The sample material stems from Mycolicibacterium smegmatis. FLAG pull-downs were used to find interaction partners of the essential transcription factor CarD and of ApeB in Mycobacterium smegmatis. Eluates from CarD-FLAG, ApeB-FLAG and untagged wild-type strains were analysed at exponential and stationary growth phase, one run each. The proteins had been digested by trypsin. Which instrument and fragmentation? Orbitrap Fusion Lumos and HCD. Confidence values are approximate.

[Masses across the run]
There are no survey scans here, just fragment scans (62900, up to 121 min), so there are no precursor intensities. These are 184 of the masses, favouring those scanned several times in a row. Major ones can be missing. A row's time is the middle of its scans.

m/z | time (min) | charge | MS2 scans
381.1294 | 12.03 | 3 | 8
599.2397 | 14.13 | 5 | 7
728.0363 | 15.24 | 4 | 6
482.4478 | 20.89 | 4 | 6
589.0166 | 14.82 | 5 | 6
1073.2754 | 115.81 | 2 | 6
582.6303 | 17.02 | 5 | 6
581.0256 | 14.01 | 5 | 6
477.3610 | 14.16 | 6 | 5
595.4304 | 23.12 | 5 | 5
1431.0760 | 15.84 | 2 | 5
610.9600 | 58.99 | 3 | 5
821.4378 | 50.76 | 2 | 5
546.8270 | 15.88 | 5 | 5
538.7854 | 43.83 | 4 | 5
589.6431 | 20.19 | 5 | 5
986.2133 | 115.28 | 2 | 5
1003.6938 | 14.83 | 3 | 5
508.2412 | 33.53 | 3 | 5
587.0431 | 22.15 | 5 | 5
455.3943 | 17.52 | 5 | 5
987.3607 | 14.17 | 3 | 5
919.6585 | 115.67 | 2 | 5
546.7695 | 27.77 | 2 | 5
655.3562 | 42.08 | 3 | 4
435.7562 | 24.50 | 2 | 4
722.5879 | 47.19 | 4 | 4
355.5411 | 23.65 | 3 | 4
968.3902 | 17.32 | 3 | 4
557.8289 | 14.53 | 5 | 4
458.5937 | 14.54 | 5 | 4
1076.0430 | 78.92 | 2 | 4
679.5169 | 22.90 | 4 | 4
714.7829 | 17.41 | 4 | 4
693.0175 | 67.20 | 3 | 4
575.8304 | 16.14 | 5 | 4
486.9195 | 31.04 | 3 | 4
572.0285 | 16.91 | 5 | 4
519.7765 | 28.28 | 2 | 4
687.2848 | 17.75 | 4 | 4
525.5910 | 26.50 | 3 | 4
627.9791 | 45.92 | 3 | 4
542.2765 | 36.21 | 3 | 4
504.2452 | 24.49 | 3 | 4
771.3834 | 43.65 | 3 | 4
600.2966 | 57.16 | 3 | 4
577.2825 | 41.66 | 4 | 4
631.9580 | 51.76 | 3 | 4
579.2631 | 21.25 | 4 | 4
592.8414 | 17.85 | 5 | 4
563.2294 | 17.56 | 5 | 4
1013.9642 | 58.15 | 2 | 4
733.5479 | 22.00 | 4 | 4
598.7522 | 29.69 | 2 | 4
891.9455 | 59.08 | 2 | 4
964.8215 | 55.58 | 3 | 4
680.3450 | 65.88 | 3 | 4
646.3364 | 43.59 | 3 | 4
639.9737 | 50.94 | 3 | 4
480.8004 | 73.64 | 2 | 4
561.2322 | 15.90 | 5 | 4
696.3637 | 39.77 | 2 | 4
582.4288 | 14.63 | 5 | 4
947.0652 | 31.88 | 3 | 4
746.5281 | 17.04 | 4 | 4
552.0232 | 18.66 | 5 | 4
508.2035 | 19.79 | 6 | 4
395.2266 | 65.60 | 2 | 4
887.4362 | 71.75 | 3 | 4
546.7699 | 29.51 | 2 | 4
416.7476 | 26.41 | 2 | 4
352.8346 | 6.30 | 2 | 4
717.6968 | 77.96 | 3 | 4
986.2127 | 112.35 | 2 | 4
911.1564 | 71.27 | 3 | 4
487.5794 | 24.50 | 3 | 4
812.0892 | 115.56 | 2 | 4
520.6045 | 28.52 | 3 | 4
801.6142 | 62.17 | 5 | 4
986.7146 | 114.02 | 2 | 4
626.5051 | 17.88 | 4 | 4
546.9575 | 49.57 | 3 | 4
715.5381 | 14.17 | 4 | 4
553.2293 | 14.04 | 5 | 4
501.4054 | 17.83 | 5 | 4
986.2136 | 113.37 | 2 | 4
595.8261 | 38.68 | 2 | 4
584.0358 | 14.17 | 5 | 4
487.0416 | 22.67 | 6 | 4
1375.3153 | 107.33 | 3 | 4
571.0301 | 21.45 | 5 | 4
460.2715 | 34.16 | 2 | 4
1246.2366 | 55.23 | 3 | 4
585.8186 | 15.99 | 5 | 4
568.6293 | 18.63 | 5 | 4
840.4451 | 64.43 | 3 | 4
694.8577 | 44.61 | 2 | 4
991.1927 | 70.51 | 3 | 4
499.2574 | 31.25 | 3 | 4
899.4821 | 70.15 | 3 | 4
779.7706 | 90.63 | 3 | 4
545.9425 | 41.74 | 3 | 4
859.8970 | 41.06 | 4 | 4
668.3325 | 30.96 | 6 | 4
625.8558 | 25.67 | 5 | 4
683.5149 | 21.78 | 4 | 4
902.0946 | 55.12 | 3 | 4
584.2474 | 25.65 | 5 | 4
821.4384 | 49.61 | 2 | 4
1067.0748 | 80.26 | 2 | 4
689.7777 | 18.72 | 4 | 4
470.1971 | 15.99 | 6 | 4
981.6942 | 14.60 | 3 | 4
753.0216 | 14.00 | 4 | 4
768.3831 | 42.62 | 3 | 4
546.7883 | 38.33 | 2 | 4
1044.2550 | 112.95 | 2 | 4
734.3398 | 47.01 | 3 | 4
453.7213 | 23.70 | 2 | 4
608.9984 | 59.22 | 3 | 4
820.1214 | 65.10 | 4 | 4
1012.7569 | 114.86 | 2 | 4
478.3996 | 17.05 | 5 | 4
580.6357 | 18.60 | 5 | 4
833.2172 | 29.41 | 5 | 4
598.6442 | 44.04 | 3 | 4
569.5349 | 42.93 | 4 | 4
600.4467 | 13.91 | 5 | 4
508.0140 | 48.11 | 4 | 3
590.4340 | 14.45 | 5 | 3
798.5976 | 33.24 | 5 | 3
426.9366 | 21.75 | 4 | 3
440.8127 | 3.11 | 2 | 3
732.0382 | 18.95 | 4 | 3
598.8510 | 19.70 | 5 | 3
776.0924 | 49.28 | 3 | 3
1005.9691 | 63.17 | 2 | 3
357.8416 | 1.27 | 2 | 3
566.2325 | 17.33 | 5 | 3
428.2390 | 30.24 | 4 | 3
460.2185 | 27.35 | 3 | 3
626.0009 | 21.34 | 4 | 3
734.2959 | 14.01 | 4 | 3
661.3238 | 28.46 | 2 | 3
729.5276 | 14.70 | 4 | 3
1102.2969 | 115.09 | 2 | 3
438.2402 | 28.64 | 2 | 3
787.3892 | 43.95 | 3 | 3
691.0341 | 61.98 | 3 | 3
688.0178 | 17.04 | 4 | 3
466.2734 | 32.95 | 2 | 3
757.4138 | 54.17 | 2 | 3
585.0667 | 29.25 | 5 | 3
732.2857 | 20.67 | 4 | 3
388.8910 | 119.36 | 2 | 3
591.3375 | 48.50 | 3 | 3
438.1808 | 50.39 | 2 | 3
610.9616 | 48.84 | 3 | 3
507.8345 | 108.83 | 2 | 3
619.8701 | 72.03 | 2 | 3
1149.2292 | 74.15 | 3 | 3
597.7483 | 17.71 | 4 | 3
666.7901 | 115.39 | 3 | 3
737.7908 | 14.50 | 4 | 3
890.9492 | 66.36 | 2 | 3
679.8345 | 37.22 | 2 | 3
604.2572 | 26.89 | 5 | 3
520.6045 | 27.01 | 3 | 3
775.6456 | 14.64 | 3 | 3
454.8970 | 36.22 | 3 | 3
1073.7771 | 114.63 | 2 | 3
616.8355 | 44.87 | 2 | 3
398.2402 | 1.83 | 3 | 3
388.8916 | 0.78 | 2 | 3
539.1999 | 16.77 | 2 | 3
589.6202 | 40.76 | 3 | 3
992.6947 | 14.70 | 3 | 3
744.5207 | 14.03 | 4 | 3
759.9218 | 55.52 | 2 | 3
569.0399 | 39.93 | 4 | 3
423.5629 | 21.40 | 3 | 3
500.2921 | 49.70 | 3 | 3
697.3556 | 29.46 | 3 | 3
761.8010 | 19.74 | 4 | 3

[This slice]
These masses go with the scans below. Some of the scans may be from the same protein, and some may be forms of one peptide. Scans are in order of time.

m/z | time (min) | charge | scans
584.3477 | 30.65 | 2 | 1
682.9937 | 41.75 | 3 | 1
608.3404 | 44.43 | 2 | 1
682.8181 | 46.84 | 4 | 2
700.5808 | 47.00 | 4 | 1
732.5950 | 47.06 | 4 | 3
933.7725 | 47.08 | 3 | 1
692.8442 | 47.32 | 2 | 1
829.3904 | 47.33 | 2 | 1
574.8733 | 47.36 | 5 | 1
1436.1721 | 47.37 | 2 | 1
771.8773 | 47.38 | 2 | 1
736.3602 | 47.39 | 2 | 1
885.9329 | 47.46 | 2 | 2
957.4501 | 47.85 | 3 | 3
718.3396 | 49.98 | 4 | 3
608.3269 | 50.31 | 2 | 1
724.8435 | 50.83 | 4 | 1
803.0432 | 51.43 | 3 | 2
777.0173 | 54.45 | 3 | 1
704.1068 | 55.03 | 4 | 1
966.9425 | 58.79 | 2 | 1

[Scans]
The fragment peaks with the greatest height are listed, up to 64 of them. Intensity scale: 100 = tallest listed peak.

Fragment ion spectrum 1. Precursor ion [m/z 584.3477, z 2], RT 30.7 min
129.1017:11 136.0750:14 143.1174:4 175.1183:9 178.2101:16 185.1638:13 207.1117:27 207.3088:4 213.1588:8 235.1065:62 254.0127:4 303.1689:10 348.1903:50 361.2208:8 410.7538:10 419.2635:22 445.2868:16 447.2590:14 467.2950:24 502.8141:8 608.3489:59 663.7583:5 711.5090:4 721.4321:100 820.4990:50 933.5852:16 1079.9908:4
Identified fragments:
y1 +R 175.1183
y4 +AAK 445.2868
y5 +Y 608.3489
y6 +I 721.4321
y6^2 361.2208
y7 +V 820.4990
y7^2 410.7538
y8 +L 933.5852
y8^2 467.2950
y9^2 +A 502.8141
b2 +YA 235.1065
b3 +L 348.1903
b4 +V 447.2590
a2 207.1117
a4 419.2635
internal-LV-CO 185.1638
internal-LV 213.1588
imm Y 136.0750
Sequence: YALVIYAAKR
Assignment confidence: 99%
From: DNA-directed RNA polymerase subunit omega (rpoZ, A0QWT1)

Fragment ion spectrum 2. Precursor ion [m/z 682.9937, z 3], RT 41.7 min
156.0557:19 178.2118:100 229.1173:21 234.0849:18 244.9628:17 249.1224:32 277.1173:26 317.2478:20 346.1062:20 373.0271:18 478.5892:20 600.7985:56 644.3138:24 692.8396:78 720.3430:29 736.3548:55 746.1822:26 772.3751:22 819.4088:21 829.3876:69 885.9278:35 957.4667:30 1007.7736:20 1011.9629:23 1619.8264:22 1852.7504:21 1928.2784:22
Identified fragments:
y7 720.3430
y8 +V 819.4088
y11^2 +PFH 600.7985
y12^2 +S 644.3138
y13^2 +P 692.8396
y14^2 +S 736.3548
y16^2 +DA 829.3876
y17^2 +I 885.9278
b2 +EF 277.1173
a2 249.1224
internal-ID 229.1173
Sequence: EFIDASPSPFHVC(cam)ATAAAR
Assignment confidence: 90%
From: Probable M18 family aminopeptidase 2 (apeB, I7FLC6)

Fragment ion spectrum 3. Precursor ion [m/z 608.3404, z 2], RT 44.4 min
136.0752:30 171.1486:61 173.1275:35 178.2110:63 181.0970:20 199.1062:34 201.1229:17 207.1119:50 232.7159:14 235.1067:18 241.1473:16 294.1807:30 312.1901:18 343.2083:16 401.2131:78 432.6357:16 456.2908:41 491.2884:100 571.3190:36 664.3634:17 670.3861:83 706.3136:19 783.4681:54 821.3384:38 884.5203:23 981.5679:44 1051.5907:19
Identified fragments:
y3 +APR 343.2083
y4 +L 456.2908
y5 +D 571.3190
y6 +V 670.3861
y7 +I 783.4681
y8 +T 884.5203
y9 +P 981.5679
y9^2 491.2884
b2 +YA 235.1067
a2 207.1119
internal-PT-H2O 181.0970
internal-PT 199.1062
internal-PTI-H2O 294.1807
internal-PTI 312.1901
imm Y 136.0752
Sequence: YAPTIVDLAPR
Assignment confidence: 99%
From: Succinate dehydrogenase flavoprotein subunit (sdhA, I7FYK4)

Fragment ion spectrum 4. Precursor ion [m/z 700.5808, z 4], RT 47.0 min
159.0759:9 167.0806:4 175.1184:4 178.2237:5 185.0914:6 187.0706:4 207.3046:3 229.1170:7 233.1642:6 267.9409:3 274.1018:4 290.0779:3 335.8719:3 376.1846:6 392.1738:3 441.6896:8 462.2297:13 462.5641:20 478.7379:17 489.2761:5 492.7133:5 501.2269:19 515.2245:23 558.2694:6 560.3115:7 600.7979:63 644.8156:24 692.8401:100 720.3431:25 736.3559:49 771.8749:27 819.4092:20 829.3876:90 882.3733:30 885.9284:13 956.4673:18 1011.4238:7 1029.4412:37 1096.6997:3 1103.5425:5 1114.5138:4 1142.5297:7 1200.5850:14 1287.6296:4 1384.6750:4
Compared with scan 2, this peptide measures about 752.33 Da heavier. Shared peaks include scan 2's y7, y8, y11^2, y13^2, y14^2, y16^2 and y17^2. Shifted by that mass: that scan's b2 to 1029.4412 (b9 here).
Identified fragments:
y1 +R 175.1184
y5 489.2761
y6 +A 560.3115
y7 +C(cam) 720.3431
y8 +V 819.4092
y9 +H 956.4673
y9^2 478.7379
y10 +F 1103.5425
y11 +P 1200.5850
y11^2 600.7979
y12 +S 1287.6296
y13 +P 1384.6750
y13^2 692.8401
y13^3 462.2297
y14^2 +S 736.3559
y15^2 +A 771.8749
y16^2 +D 829.3876
y17^2 +I 885.9284
b2 +AS 159.0759
b8 882.3733
b8^2 441.6896
b9 +F 1029.4412
b9^2 515.2245
b10 +I 1142.5297
b9-H2O 1011.4238
internal-SP-H2O 167.0806
internal-SP 185.0914
internal-DA 187.0706
internal-ID 229.1170
internal-DAS 274.1018
internal-C(cam)E 290.0779
internal-FID 376.1846
y13^3 13C 462.5641
Sequence: ASPHSLC(cam)EFIDASPSPFHVC(cam)ATAAAR
Assignment confidence: 99%
From: Probable M18 family aminopeptidase 2 (apeB, I7FLC6)

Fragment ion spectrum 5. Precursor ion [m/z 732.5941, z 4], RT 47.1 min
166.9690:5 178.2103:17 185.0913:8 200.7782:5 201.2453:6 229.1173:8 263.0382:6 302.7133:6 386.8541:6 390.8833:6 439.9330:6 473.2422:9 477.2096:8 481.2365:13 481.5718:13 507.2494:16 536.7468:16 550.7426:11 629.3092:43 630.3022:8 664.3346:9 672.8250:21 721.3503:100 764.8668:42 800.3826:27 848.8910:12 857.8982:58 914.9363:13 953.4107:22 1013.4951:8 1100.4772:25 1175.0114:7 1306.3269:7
Identified fragments:
y9 1013.4951
y9^2 507.2494
y11^2 +PF 629.3092
y12^2 +S 672.8250
y13^2 +P 721.3503
y13^3 481.2365
y14^2 +S 764.8668
y15^2 +A 800.3826
y16^2 +D 857.8982
b7 664.3346
b9 +C(cam)E 953.4107
b9^2 477.2096
b10 +F 1100.4772
b10^2 550.7426
y16-H2O^2 848.8910
internal-SP 185.0913
internal-ID 229.1173
y13^3 13C 481.5718
Sequence: AASPHSLC(cam)EFIDASPSPFH(cam)VC(cam)ATAAAR
Assignment confidence: 35%
From: Probable M18 family aminopeptidase 2 (apeB, I7FLC6), if the peptide is right

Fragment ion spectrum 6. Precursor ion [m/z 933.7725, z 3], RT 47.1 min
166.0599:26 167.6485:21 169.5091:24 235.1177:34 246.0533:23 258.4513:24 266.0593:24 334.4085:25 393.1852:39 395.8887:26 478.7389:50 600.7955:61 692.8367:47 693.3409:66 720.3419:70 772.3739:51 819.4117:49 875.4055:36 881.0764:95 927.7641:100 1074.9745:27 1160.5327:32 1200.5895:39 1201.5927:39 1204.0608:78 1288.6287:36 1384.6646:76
The same neutral mass as scan 4, at another charge and at about the same time. Shared peaks include scan 4's y7, y8, y9^2, y11, y11^2, y13 and y13^2.
Identified fragments:
y7 720.3419
y8 +V 819.4117
y9^2 +H 478.7389
y11 +PF 1200.5895
y11^2 600.7955
y13 +PS 1384.6646
y13^2 692.8367
y21^2 1160.5327
y22^2 +S 1204.0608
y24^3 +PH 881.0764
b4 393.1852
parent-H2O^3 927.7641
internal-PH 235.1177
y13^2 13C 693.3409
y11 13C 1201.5927
Sequence: ASPHSLC(cam)EFIDASPSPFHVC(cam)ATAAAR
Assignment confidence: 90%
From: Probable M18 family aminopeptidase 2 (apeB, I7FLC6)

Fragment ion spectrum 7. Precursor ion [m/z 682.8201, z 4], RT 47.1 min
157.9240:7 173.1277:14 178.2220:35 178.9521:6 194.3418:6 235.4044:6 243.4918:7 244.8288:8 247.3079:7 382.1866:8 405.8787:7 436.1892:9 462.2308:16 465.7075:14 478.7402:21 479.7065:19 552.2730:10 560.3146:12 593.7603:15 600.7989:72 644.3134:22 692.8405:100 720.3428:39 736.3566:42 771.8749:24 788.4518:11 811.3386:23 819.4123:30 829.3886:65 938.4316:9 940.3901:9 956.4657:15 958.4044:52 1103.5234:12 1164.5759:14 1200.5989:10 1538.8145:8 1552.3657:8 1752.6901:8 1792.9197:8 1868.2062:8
Relative to scan 4, the neutral mass is about 71.04 Da lighter. Recurring here: that scan's y9^2, y11, y11^2, y13^2, y13^3, y14^2, y15^2 and y16^2. Shifted by that mass, divided by the ion's charge: that scan's b8 to 811.3386 (b7 here), b9 to 958.4044 (b8 here), b9^2 to 479.7065 (b8^2 here).
Identified fragments:
y6 560.3146
y7 +C(cam) 720.3428
y8 +V 819.4123
y9 +H 956.4657
y9^2 478.7402
y10^2 +F 552.2730
y11 +P 1200.5989
y11^2 600.7989
y12^2 +S 644.3134
y13^2 +P 692.8405
y13^3 462.2308
y14^2 +S 736.3566
y15^2 +A 771.8749
y16^2 +D 829.3886
b7 811.3386
b8 +F 958.4044
b8^2 479.7065
b10^2 +ID 593.7603
b8-H2O 940.3901
internal-PFH 382.1866
Sequence: SPHSLC(cam)EFIDASPSPFHVC(cam)ATAAAR
Assignment confidence: 99%
From: Probable M18 family aminopeptidase 2 (apeB, I7FLC6)

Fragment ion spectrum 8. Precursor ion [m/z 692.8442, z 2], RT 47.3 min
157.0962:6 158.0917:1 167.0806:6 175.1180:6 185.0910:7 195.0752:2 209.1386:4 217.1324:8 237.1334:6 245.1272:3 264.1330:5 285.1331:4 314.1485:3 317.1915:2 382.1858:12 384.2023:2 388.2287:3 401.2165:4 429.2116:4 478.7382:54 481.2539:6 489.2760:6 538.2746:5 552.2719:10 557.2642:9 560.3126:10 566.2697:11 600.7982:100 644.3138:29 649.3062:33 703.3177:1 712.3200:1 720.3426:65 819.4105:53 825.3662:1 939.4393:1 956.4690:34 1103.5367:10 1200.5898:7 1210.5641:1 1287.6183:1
Compared with scan 2, the neutral mass is about 662.29 Da lighter. Recurring here: that scan's y7, y8, y11^2 and y12^2.
Identified fragments:
y1 +R 175.1180
y3 +AA 317.1915
y4 +A 388.2287
y5 +T 489.2760
y6 +A 560.3126
y7 +C(cam) 720.3426
y8 +V 819.4105
y9 +H 956.4690
y9^2 478.7382
y10 +F 1103.5367
y10^2 552.2719
y11 +P 1200.5898
y11^2 600.7982
y12 +S 1287.6183
y12^2 644.3138
b2 +PS 185.0910
b4 +PF 429.2116
b5 +H 566.2697
b7 +VC(cam) 825.3662
b12 1210.5641
y1-NH3 158.0917
y7-NH3 703.3177
y9-NH3 939.4393
b2-H2O 167.0806
b3-H2O 264.1330
a2 157.0962
a4 401.2165
a5 538.2746
internal-HV-CO 209.1386
internal-PF-CO 217.1324
internal-HV 237.1334
internal-PF 245.1272
internal-FH 285.1331
internal-PFH 382.1858
internal-FHV 384.2023
internal-PFHV 481.2539
internal-PFHVC(cam)A 712.3200
Sequence: PSPFHVC(cam)ATAAAR
Assignment confidence: 99%
From: Probable M18 family aminopeptidase 2 (apeB, I7FLC6)

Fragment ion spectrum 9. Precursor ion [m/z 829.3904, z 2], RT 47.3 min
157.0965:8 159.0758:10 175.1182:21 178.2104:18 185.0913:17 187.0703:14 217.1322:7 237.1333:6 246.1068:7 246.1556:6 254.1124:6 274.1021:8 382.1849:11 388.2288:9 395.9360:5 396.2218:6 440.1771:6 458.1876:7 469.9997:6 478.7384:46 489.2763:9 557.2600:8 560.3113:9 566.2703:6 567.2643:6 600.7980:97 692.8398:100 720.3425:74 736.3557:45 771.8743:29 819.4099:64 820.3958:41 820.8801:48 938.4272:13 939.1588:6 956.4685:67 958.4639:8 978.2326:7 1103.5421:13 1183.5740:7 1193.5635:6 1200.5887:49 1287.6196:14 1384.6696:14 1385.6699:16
Against scan 8, this peptide measures about 273.09 Da heavier. Recurring here: scan 8's y7, y8, y9, y9^2, y10, y11, y11^2 and y12. Shifted by that mass: scan 8's b2 to 458.1876 (b5 here).
Identified fragments:
y1 +R 175.1182
y2 +A 246.1556
y4 +AA 388.2288
y5 +T 489.2763
y6 +A 560.3113
y7 +C(cam) 720.3425
y8 +V 819.4099
y9 +H 956.4685
y9^2 478.7384
y10 +F 1103.5421
y11 +P 1200.5887
y11^2 600.7980
y12 +S 1287.6196
y13 +P 1384.6696
y13^2 692.8398
y14^2 +S 736.3557
y15^2 +A 771.8743
b2 +DA 187.0703
b3 +S 274.1021
b5 +PS 458.1876
b9 938.4272
b5-H2O 440.1771
a2 159.0758
a3 246.1068
parent-NH3^2 820.8801
internal-SP-CO 157.0965
internal-SP 185.0913
internal-HV 237.1333
internal-PFH 382.1849
internal-PSPFH 566.2703
y13 13C 1385.6699
Sequence: DASPSPFHVC(cam)ATAAAR
Assignment confidence: 99%
From: Probable M18 family aminopeptidase 2 (apeB, I7FLC6)

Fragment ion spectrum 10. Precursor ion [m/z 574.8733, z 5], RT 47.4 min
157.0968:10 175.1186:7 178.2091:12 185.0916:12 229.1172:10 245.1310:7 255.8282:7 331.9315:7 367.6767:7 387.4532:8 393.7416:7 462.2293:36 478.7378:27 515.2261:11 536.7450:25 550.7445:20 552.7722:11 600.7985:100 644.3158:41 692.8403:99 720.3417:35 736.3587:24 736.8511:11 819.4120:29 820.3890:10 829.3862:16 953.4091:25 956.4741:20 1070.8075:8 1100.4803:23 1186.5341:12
Compared with scan 6, this peptide measures about 71.03 Da heavier. Recurring here: scan 6's y7, y8, y9^2, y11^2 and y13^2.
Identified fragments:
y1 +R 175.1186
y7 720.3417
y8 +V 819.4120
y9 +H 956.4741
y9^2 478.7378
y11^2 +PF 600.7985
y12^2 +S 644.3158
y13^2 +P 692.8403
y13^3 462.2293
y14^2 +S 736.3587
y16^2 +DA 829.3862
b9 953.4091
b10 +F 1100.4803
b10^2 550.7445
y16-H2O^2 820.3890
internal-SP-CO 157.0968
internal-SP 185.0916
internal-ID 229.1172
Sequence: AASPHSLC(cam)EFIDASPSPFHVC(cam)ATAAAR
Assignment confidence: 90%
From: Probable M18 family aminopeptidase 2 (apeB, I7FLC6)

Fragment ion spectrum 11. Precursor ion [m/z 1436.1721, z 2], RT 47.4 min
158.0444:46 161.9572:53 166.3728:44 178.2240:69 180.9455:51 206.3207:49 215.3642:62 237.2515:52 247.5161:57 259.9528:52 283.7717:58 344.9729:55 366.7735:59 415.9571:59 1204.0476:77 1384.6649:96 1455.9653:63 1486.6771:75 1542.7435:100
Identified fragments:
y13 1384.6649
y15 +AS 1542.7435
y22^2 1204.0476
b14 1486.6771
Sequence: AASPHSLC(cam)EFIDASPSPFHVC(cam)ATAAAR selected as M+1
Assignment confidence: 60%
From: Probable M18 family aminopeptidase 2 (apeB, I7FLC6), if the peptide is right

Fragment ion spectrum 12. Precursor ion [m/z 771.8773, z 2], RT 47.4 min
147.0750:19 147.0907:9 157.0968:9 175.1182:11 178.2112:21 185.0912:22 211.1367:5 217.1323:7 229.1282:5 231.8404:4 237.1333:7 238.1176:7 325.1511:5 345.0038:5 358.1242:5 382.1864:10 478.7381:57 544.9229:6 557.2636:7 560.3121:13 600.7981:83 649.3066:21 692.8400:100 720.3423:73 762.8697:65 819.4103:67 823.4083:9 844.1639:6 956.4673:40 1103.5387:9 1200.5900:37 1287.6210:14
Against scan 9, the neutral mass is about 115.03 Da lighter. Shared peaks include that scan's y8, y9, y9^2, y10, y11, y11^2, y12 and y13^2. Moved by the same mass: scan 9's b9 to 823.4083 (b8 here).
Identified fragments:
y1 +R 175.1182
y6 560.3121
y7 +C(cam) 720.3423
y8 +V 819.4103
y9 +H 956.4673
y9^2 478.7381
y10 +F 1103.5387
y11 +P 1200.5900
y11^2 600.7981
y12 +S 1287.6210
y13^2 +P 692.8400
b8 823.4083
b13^2 649.3066
y2-NH3 229.1282
b3-H2O 238.1176
b4-H2O 325.1511
parent-H2O^2 762.8697
internal-SP-CO 157.0968
internal-SP 185.0912
internal-HV 237.1333
internal-PFH 382.1864
Sequence: ASPSPFHVC(cam)ATAAAR
Assignment confidence: 99%
From: Probable M18 family aminopeptidase 2 (apeB, I7FLC6)

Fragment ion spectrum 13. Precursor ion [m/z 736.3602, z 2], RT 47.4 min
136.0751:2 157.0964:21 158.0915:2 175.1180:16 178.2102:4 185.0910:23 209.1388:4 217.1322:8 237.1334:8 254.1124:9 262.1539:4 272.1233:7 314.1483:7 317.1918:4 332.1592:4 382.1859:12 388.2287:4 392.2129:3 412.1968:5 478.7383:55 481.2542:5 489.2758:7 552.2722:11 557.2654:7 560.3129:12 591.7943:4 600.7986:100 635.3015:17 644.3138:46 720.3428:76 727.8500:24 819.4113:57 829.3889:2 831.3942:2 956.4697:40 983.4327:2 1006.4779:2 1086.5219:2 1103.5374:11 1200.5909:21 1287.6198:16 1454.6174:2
Compared with scan 12, this peptide measures about 71.03 Da lighter. The peaks in common include scan 12's y7, y8, y9, y9^2, y10, y11, y11^2 and y12.
Identified fragments:
y1 +R 175.1180
y3 +AA 317.1918
y4 +A 388.2287
y5 +T 489.2758
y6 +A 560.3129
y7 +C(cam) 720.3428
y8 +V 819.4113
y9 +H 956.4697
y9^2 478.7383
y10 +F 1103.5374
y10^2 552.2722
y11 +P 1200.5909
y11^2 600.7986
y12 +S 1287.6198
y12^2 644.3138
b2 +SP 185.0910
b3 +S 272.1233
b9 983.4327
y1-NH3 158.0915
y11-H2O^2 591.7943
b3-H2O 254.1124
a2 157.0964
parent-NH3^2 727.8500
internal-HV-CO 209.1388
internal-HV 237.1334
internal-SPF-H2O 314.1483
internal-SPF 332.1592
internal-PFH 382.1859
internal-PFHV 481.2542
Sequence: SPSPFHVC(cam)ATAAAR
Assignment confidence: 99%
From: Probable M18 family aminopeptidase 2 (apeB, I7FLC6)

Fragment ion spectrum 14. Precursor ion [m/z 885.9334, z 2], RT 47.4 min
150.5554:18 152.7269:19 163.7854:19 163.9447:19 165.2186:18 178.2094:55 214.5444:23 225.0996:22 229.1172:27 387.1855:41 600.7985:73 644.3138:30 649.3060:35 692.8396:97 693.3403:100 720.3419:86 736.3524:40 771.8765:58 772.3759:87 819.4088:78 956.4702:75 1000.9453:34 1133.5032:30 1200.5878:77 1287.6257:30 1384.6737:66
Relative to scan 9, the neutral mass is about 113.09 Da heavier. Shared peaks include that scan's y9, y11, y11^2, y12, y13, y13^2, y14^2 and y15^2. Moved by the same mass: that scan's b3 to 387.1855 (b4 here).
Identified fragments:
y7 720.3419
y8 +V 819.4088
y9 +H 956.4702
y11 +PF 1200.5878
y11^2 600.7985
y12 +S 1287.6257
y12^2 644.3138
y13 +P 1384.6737
y13^2 692.8396
y14^2 +S 736.3524
y15^2 +A 771.8765
b2 +ID 229.1172
b4 +AS 387.1855
y13^2 13C 693.3403
y15^2 13C 772.3759
Sequence: IDASPSPFHVC(cam)ATAAAR
Assignment confidence: 99%
From: Probable M18 family aminopeptidase 2 (apeB, I7FLC6)

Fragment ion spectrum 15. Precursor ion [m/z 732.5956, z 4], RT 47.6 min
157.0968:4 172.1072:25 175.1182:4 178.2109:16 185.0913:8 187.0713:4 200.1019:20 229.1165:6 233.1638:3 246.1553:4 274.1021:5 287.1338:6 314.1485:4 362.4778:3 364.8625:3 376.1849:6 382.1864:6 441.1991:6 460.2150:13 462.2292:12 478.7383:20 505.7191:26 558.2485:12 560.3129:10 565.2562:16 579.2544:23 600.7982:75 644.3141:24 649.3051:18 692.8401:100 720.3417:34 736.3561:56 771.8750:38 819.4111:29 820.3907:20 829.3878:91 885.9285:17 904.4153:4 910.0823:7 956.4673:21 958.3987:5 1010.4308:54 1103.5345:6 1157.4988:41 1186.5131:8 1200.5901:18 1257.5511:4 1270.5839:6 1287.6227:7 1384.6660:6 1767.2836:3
Against scan 10, this peptide measures about 57.02 Da heavier. Recurring here: scan 10's y9, y9^2, y11^2, y12^2, y13^2, y13^3, y14^2 and y16^2. Moved by the same mass, divided by the ion's charge: scan 10's b9 to 1010.4308, b10 to 1157.4988, b10^2 to 579.2544.
Identified fragments:
y1 +R 175.1182
y2 +A 246.1553
y6 560.3129
y7 +C(cam) 720.3417
y8 +V 819.4111
y9 +H 956.4673
y9^2 478.7383
y10 +F 1103.5345
y11 +P 1200.5901
y11^2 600.7982
y12 +S 1287.6227
y12^2 644.3141
y13 +P 1384.6660
y13^2 692.8401
y13^3 462.2292
y14^2 +S 736.3561
y15^2 +A 771.8750
y16^2 +D 829.3878
y17^2 +I 885.9285
y25^3 910.0823
b2 +(cam)-AA 200.1019
b3 +S 287.1338
b8^2 441.1991
b9 +E 1010.4308
b9^2 505.7191
b10 +F 1157.4988
b10^2 579.2544
b11 +I 1270.5839
a2 172.1072
internal-SP-CO 157.0968
internal-SP 185.0913
internal-DA 187.0713
internal-ID 229.1165
internal-DAS 274.1021
internal-FID 376.1849
internal-PFH 382.1864
Sequence: (cam)-AASPHSLC(cam)EFIDASPSPFHVC(cam)ATAAAR
Assignment confidence: 65%
From: Probable M18 family aminopeptidase 2 (apeB, I7FLC6), if the peptide is right

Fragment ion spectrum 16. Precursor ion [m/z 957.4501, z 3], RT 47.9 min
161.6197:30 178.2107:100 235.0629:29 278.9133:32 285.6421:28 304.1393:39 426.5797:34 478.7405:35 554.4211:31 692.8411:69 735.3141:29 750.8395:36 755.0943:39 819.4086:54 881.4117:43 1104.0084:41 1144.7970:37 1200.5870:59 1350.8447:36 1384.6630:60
The same neutral mass as scan 10, in a different charge state and at about the same time. Recurring here: that scan's y8, y9^2 and y13^2.
Identified fragments:
y8 819.4086
y9^2 +H 478.7405
y11 +PF 1200.5870
y13 +PS 1384.6630
y13^2 692.8411
y20^2 1104.0084
Sequence: AASPHSLC(cam)EFIDASPSPFHVC(cam)ATAAAR
Assignment confidence: 60%
From: Probable M18 family aminopeptidase 2 (apeB, I7FLC6), if the peptide is right

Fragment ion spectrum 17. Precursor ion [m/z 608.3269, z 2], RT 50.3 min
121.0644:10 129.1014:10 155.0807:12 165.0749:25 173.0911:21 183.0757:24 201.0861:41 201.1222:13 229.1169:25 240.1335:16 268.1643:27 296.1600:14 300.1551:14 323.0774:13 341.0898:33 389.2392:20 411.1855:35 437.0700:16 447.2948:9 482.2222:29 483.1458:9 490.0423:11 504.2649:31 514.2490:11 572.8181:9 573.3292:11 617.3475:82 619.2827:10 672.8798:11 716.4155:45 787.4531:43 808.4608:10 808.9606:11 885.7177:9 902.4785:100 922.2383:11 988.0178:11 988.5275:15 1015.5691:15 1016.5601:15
Identified fragments:
y3 +LEK 389.2392
y4 +D 504.2649
y5 +L 617.3475
y6 +V 716.4155
y7 +A 787.4531
y8 +D 902.4785
y9 +I 1015.5691
b2 +EA 201.0861
y1-H2O 129.1014
b2-H2O 183.0757
b3-H2O 296.1600
b4-H2O 411.1855
b5-H2O 482.2222
a2 173.0911
internal-ID-CO 201.1222
internal-ID 229.1169
internal-AID 300.1551
Sequence: EAIDAVLDLEK
Assignment confidence: 99%
From: Succinate dehydrogenase flavoprotein subunit (sdhA, I7FYK4)

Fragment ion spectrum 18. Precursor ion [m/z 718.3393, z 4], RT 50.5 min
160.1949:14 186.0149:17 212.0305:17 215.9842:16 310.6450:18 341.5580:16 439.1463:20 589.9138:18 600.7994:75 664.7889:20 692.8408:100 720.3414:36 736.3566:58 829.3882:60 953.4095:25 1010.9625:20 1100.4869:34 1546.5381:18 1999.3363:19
The same neutral mass as scan 10, at another charge, but 3 min later. Shared peaks include scan 10's b9, b10, y7, y11^2, y13^2, y14^2 and y16^2.
Identified fragments:
y7 720.3414
y11^2 600.7994
y13^2 +PS 692.8408
y14^2 +S 736.3566
y16^2 +DA 829.3882
b9 953.4095
b10 +F 1100.4869
Sequence: AASPHSLC(cam)EFIDASPSPFHVC(cam)ATAAAR
Assignment confidence: 90%
From: Probable M18 family aminopeptidase 2 (apeB, I7FLC6)

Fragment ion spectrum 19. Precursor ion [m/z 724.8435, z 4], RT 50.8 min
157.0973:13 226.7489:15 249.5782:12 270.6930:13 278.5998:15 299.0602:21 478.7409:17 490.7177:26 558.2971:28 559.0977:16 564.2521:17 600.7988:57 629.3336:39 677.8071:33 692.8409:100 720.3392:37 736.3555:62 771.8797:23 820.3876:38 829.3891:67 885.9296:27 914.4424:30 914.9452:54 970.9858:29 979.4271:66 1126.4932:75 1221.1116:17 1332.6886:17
Identified fragments: no ion series assigned
Sequence: unidentified

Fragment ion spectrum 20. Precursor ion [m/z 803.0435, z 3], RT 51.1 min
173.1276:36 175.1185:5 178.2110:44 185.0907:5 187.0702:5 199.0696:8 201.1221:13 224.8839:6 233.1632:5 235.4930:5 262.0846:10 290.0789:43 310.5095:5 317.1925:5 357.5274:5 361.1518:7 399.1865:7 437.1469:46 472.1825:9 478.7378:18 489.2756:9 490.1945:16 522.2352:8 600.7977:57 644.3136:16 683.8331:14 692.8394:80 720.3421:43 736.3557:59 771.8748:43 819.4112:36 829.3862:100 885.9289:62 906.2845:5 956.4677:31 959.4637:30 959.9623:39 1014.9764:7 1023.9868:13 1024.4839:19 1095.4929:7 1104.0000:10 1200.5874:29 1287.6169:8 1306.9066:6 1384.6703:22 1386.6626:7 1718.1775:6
Compared with scan 7, the neutral mass is about 321.14 Da lighter. The peaks in common include that scan's y9^2, y11, y11^2, y12^2, y13^2, y14^2, y15^2 and y16^2. Shifted by that mass: scan 7's b7 to 490.1945 (b4 here).
Identified fragments:
y1 +R 175.1185
y3 +AA 317.1925
y5 +TA 489.2756
y7 +C(cam)A 720.3421
y8 +V 819.4112
y9 +H 956.4677
y9^2 478.7378
y11 +PF 1200.5874
y11^2 600.7977
y12 +S 1287.6169
y12^2 644.3136
y13 +P 1384.6703
y13^2 692.8394
y14^2 +S 736.3557
y15^2 +A 771.8748
y16^2 +D 829.3862
y17^2 +I 885.9289
y18^2 +F 959.4637
y19^2 +E 1023.9868
y20^2 +C(cam) 1104.0000
b2 +SL 201.1221
b3 +C(cam) 361.1518
b4 +E 490.1945
y13-H2O^2 683.8331
y19-H2O^2 1014.9764
y20-NH3^2 1095.4929
b4-H2O 472.1825
a2 173.1276
internal-SP 185.0907
internal-DA 187.0702
internal-C(cam)E-CO 262.0846
internal-C(cam)E 290.0789
internal-C(cam)EF 437.1469
y18^2 13C 959.9623
y19^2 13C 1024.4839
Sequence: SLC(cam)EFIDASPSPFHVC(cam)ATAAAR
Assignment confidence: 99%
From: Probable M18 family aminopeptidase 2 (apeB, I7FLC6)

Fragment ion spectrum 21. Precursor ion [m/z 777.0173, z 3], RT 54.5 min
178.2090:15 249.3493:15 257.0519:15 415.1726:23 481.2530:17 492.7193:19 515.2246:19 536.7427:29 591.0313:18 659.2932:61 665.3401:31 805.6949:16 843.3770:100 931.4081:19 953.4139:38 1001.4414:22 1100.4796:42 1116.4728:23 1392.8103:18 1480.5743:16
Compared with scan 10, the neutral mass is about 541.30 Da lighter. Shared peaks include scan 10's b9 and b10. Moved by the same mass: scan 10's y9 to 415.1726 (y3 here).
Identified fragments:
y3 +HVC(cam) 415.1726
y5 +PF 659.2932
y7 +PS 843.3770
y9 +AS 1001.4414
y10 +D 1116.4728
b9 953.4139
b10 +F 1100.4796
internal-PFHV 481.2530
internal-PSPFHV 665.3401
Sequence: AASPHSLC(cam)EFIDASPSPFHVC(cam)
Assignment confidence: 90%
From: Probable M18 family aminopeptidase 2 (apeB, I7FLC6)

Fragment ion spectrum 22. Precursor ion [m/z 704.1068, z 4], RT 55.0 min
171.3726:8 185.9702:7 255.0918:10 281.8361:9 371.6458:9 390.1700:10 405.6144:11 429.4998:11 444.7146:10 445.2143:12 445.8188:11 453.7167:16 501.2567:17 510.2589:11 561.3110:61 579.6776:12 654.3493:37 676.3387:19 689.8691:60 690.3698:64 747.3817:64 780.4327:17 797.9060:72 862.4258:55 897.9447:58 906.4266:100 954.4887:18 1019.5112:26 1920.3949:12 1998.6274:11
Identified fragments:
y10^2 561.3110
y11^2 +W 654.3493
y12^2 +A 689.8691
y13^2 +D 747.3817
y14^2 +T 797.9060
y15^2 +E 862.4258
y16^2 +A 897.9447
y17^2 +L 954.4887
b6 676.3387
b8 +TE 906.4266
b8^2 453.7167
b9 +L 1019.5112
b9^2 510.2589
b8-H2O^2 444.7146
b9-H2O^2 501.2567
y12^2 13C 690.3698
Sequence: LRDAGYTELAETDAWPAAGRFFTVR
Assignment confidence: 90%
From: Probable M18 family aminopeptidase 2 (apeB, I7FLC6)

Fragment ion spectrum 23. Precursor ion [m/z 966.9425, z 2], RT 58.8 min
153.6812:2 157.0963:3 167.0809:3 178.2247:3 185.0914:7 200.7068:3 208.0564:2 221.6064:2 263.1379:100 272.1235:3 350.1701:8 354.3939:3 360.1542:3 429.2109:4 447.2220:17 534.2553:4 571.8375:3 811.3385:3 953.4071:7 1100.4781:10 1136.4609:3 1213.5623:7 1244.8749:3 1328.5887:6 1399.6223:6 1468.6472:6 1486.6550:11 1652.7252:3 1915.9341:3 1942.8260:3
Against scan 21, this peptide measures about 396.16 Da lighter. Shared peaks include that scan's b9 and b10. Moved by the same mass: scan 21's y5 to 263.1379 (y2 here), y7 to 447.2220 (y4 here).
Identified fragments:
y2 +PF 263.1379
y3 +S 350.1701
y4 +P 447.2220
y5 +S 534.2553
b9 953.4071
b10 +F 1100.4781
b11 +I 1213.5623
b12 +D 1328.5887
b13 +A 1399.6223
b14 +S 1486.6550
y4-H2O 429.2109
b14-H2O 1468.6472
b16-H2O 1652.7252
internal-SP-CO 157.0963
internal-SP-H2O 167.0809
internal-SP 185.0914
internal-SPS 272.1235
Sequence: AASPHSLC(cam)EFIDASPSPF
Assignment confidence: 90%
From: Probable M18 family aminopeptidase 2 (apeB, I7FLC6)

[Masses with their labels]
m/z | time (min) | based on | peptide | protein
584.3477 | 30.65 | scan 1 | YALVIYAAKR | rpoZ
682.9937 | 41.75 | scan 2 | EFIDASPSPFHVC(cam)ATAAAR | apeB
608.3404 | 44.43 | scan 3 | YAPTIVDLAPR | sdhA
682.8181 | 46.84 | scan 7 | SPHSLC(cam)EFIDASPSPFHVC(cam)ATAAAR | apeB
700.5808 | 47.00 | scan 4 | ASPHSLC(cam)EFIDASPSPFHVC(cam)ATAAAR | apeB
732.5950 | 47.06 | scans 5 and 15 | (cam)-AASPHSLC(cam)EFIDASPSPFHVC(cam)ATAAAR (uncertain) | apeB, if the peptide is right
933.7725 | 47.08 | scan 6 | ASPHSLC(cam)EFIDASPSPFHVC(cam)ATAAAR | apeB
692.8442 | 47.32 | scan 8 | PSPFHVC(cam)ATAAAR | apeB
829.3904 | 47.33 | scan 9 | DASPSPFHVC(cam)ATAAAR | apeB
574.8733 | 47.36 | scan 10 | AASPHSLC(cam)EFIDASPSPFHVC(cam)ATAAAR | apeB
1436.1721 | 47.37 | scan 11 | AASPHSLC(cam)EFIDASPSPFHVC(cam)ATAAAR selected as M+1 (uncertain) | apeB, if the peptide is right
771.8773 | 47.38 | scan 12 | ASPSPFHVC(cam)ATAAAR | apeB
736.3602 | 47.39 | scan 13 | SPSPFHVC(cam)ATAAAR | apeB
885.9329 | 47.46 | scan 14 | IDASPSPFHVC(cam)ATAAAR | apeB
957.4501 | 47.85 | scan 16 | AASPHSLC(cam)EFIDASPSPFHVC(cam)ATAAAR (uncertain) | apeB, if the peptide is right
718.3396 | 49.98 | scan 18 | AASPHSLC(cam)EFIDASPSPFHVC(cam)ATAAAR | apeB
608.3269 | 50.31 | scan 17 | EAIDAVLDLEK | sdhA
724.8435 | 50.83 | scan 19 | unknown | -
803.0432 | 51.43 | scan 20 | SLC(cam)EFIDASPSPFHVC(cam)ATAAAR | apeB
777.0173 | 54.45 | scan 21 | AASPHSLC(cam)EFIDASPSPFHVC(cam) | apeB
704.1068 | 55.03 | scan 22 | LRDAGYTELAETDAWPAAGRFFTVR | apeB
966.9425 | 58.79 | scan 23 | AASPHSLC(cam)EFIDASPSPF | apeB

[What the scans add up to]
- Scans 2, 4, 6, 7, 8, 9, 10, 12, 13, 14, 18, 20, 21, 22 and 23: 13 peptides of Probable M18 family aminopeptidase 2 (apeB, I7FLC6). These scans cover residues 2-53 of its 421 residues. Scans 5, 11, 15 and 16 may belong here too.
- Scans 3 and 17: 2 peptides of Succinate dehydrogenase flavoprotein subunit (sdhA, I7FYK4). These scans cover residues 89-99 and 277-287 of its 584 residues.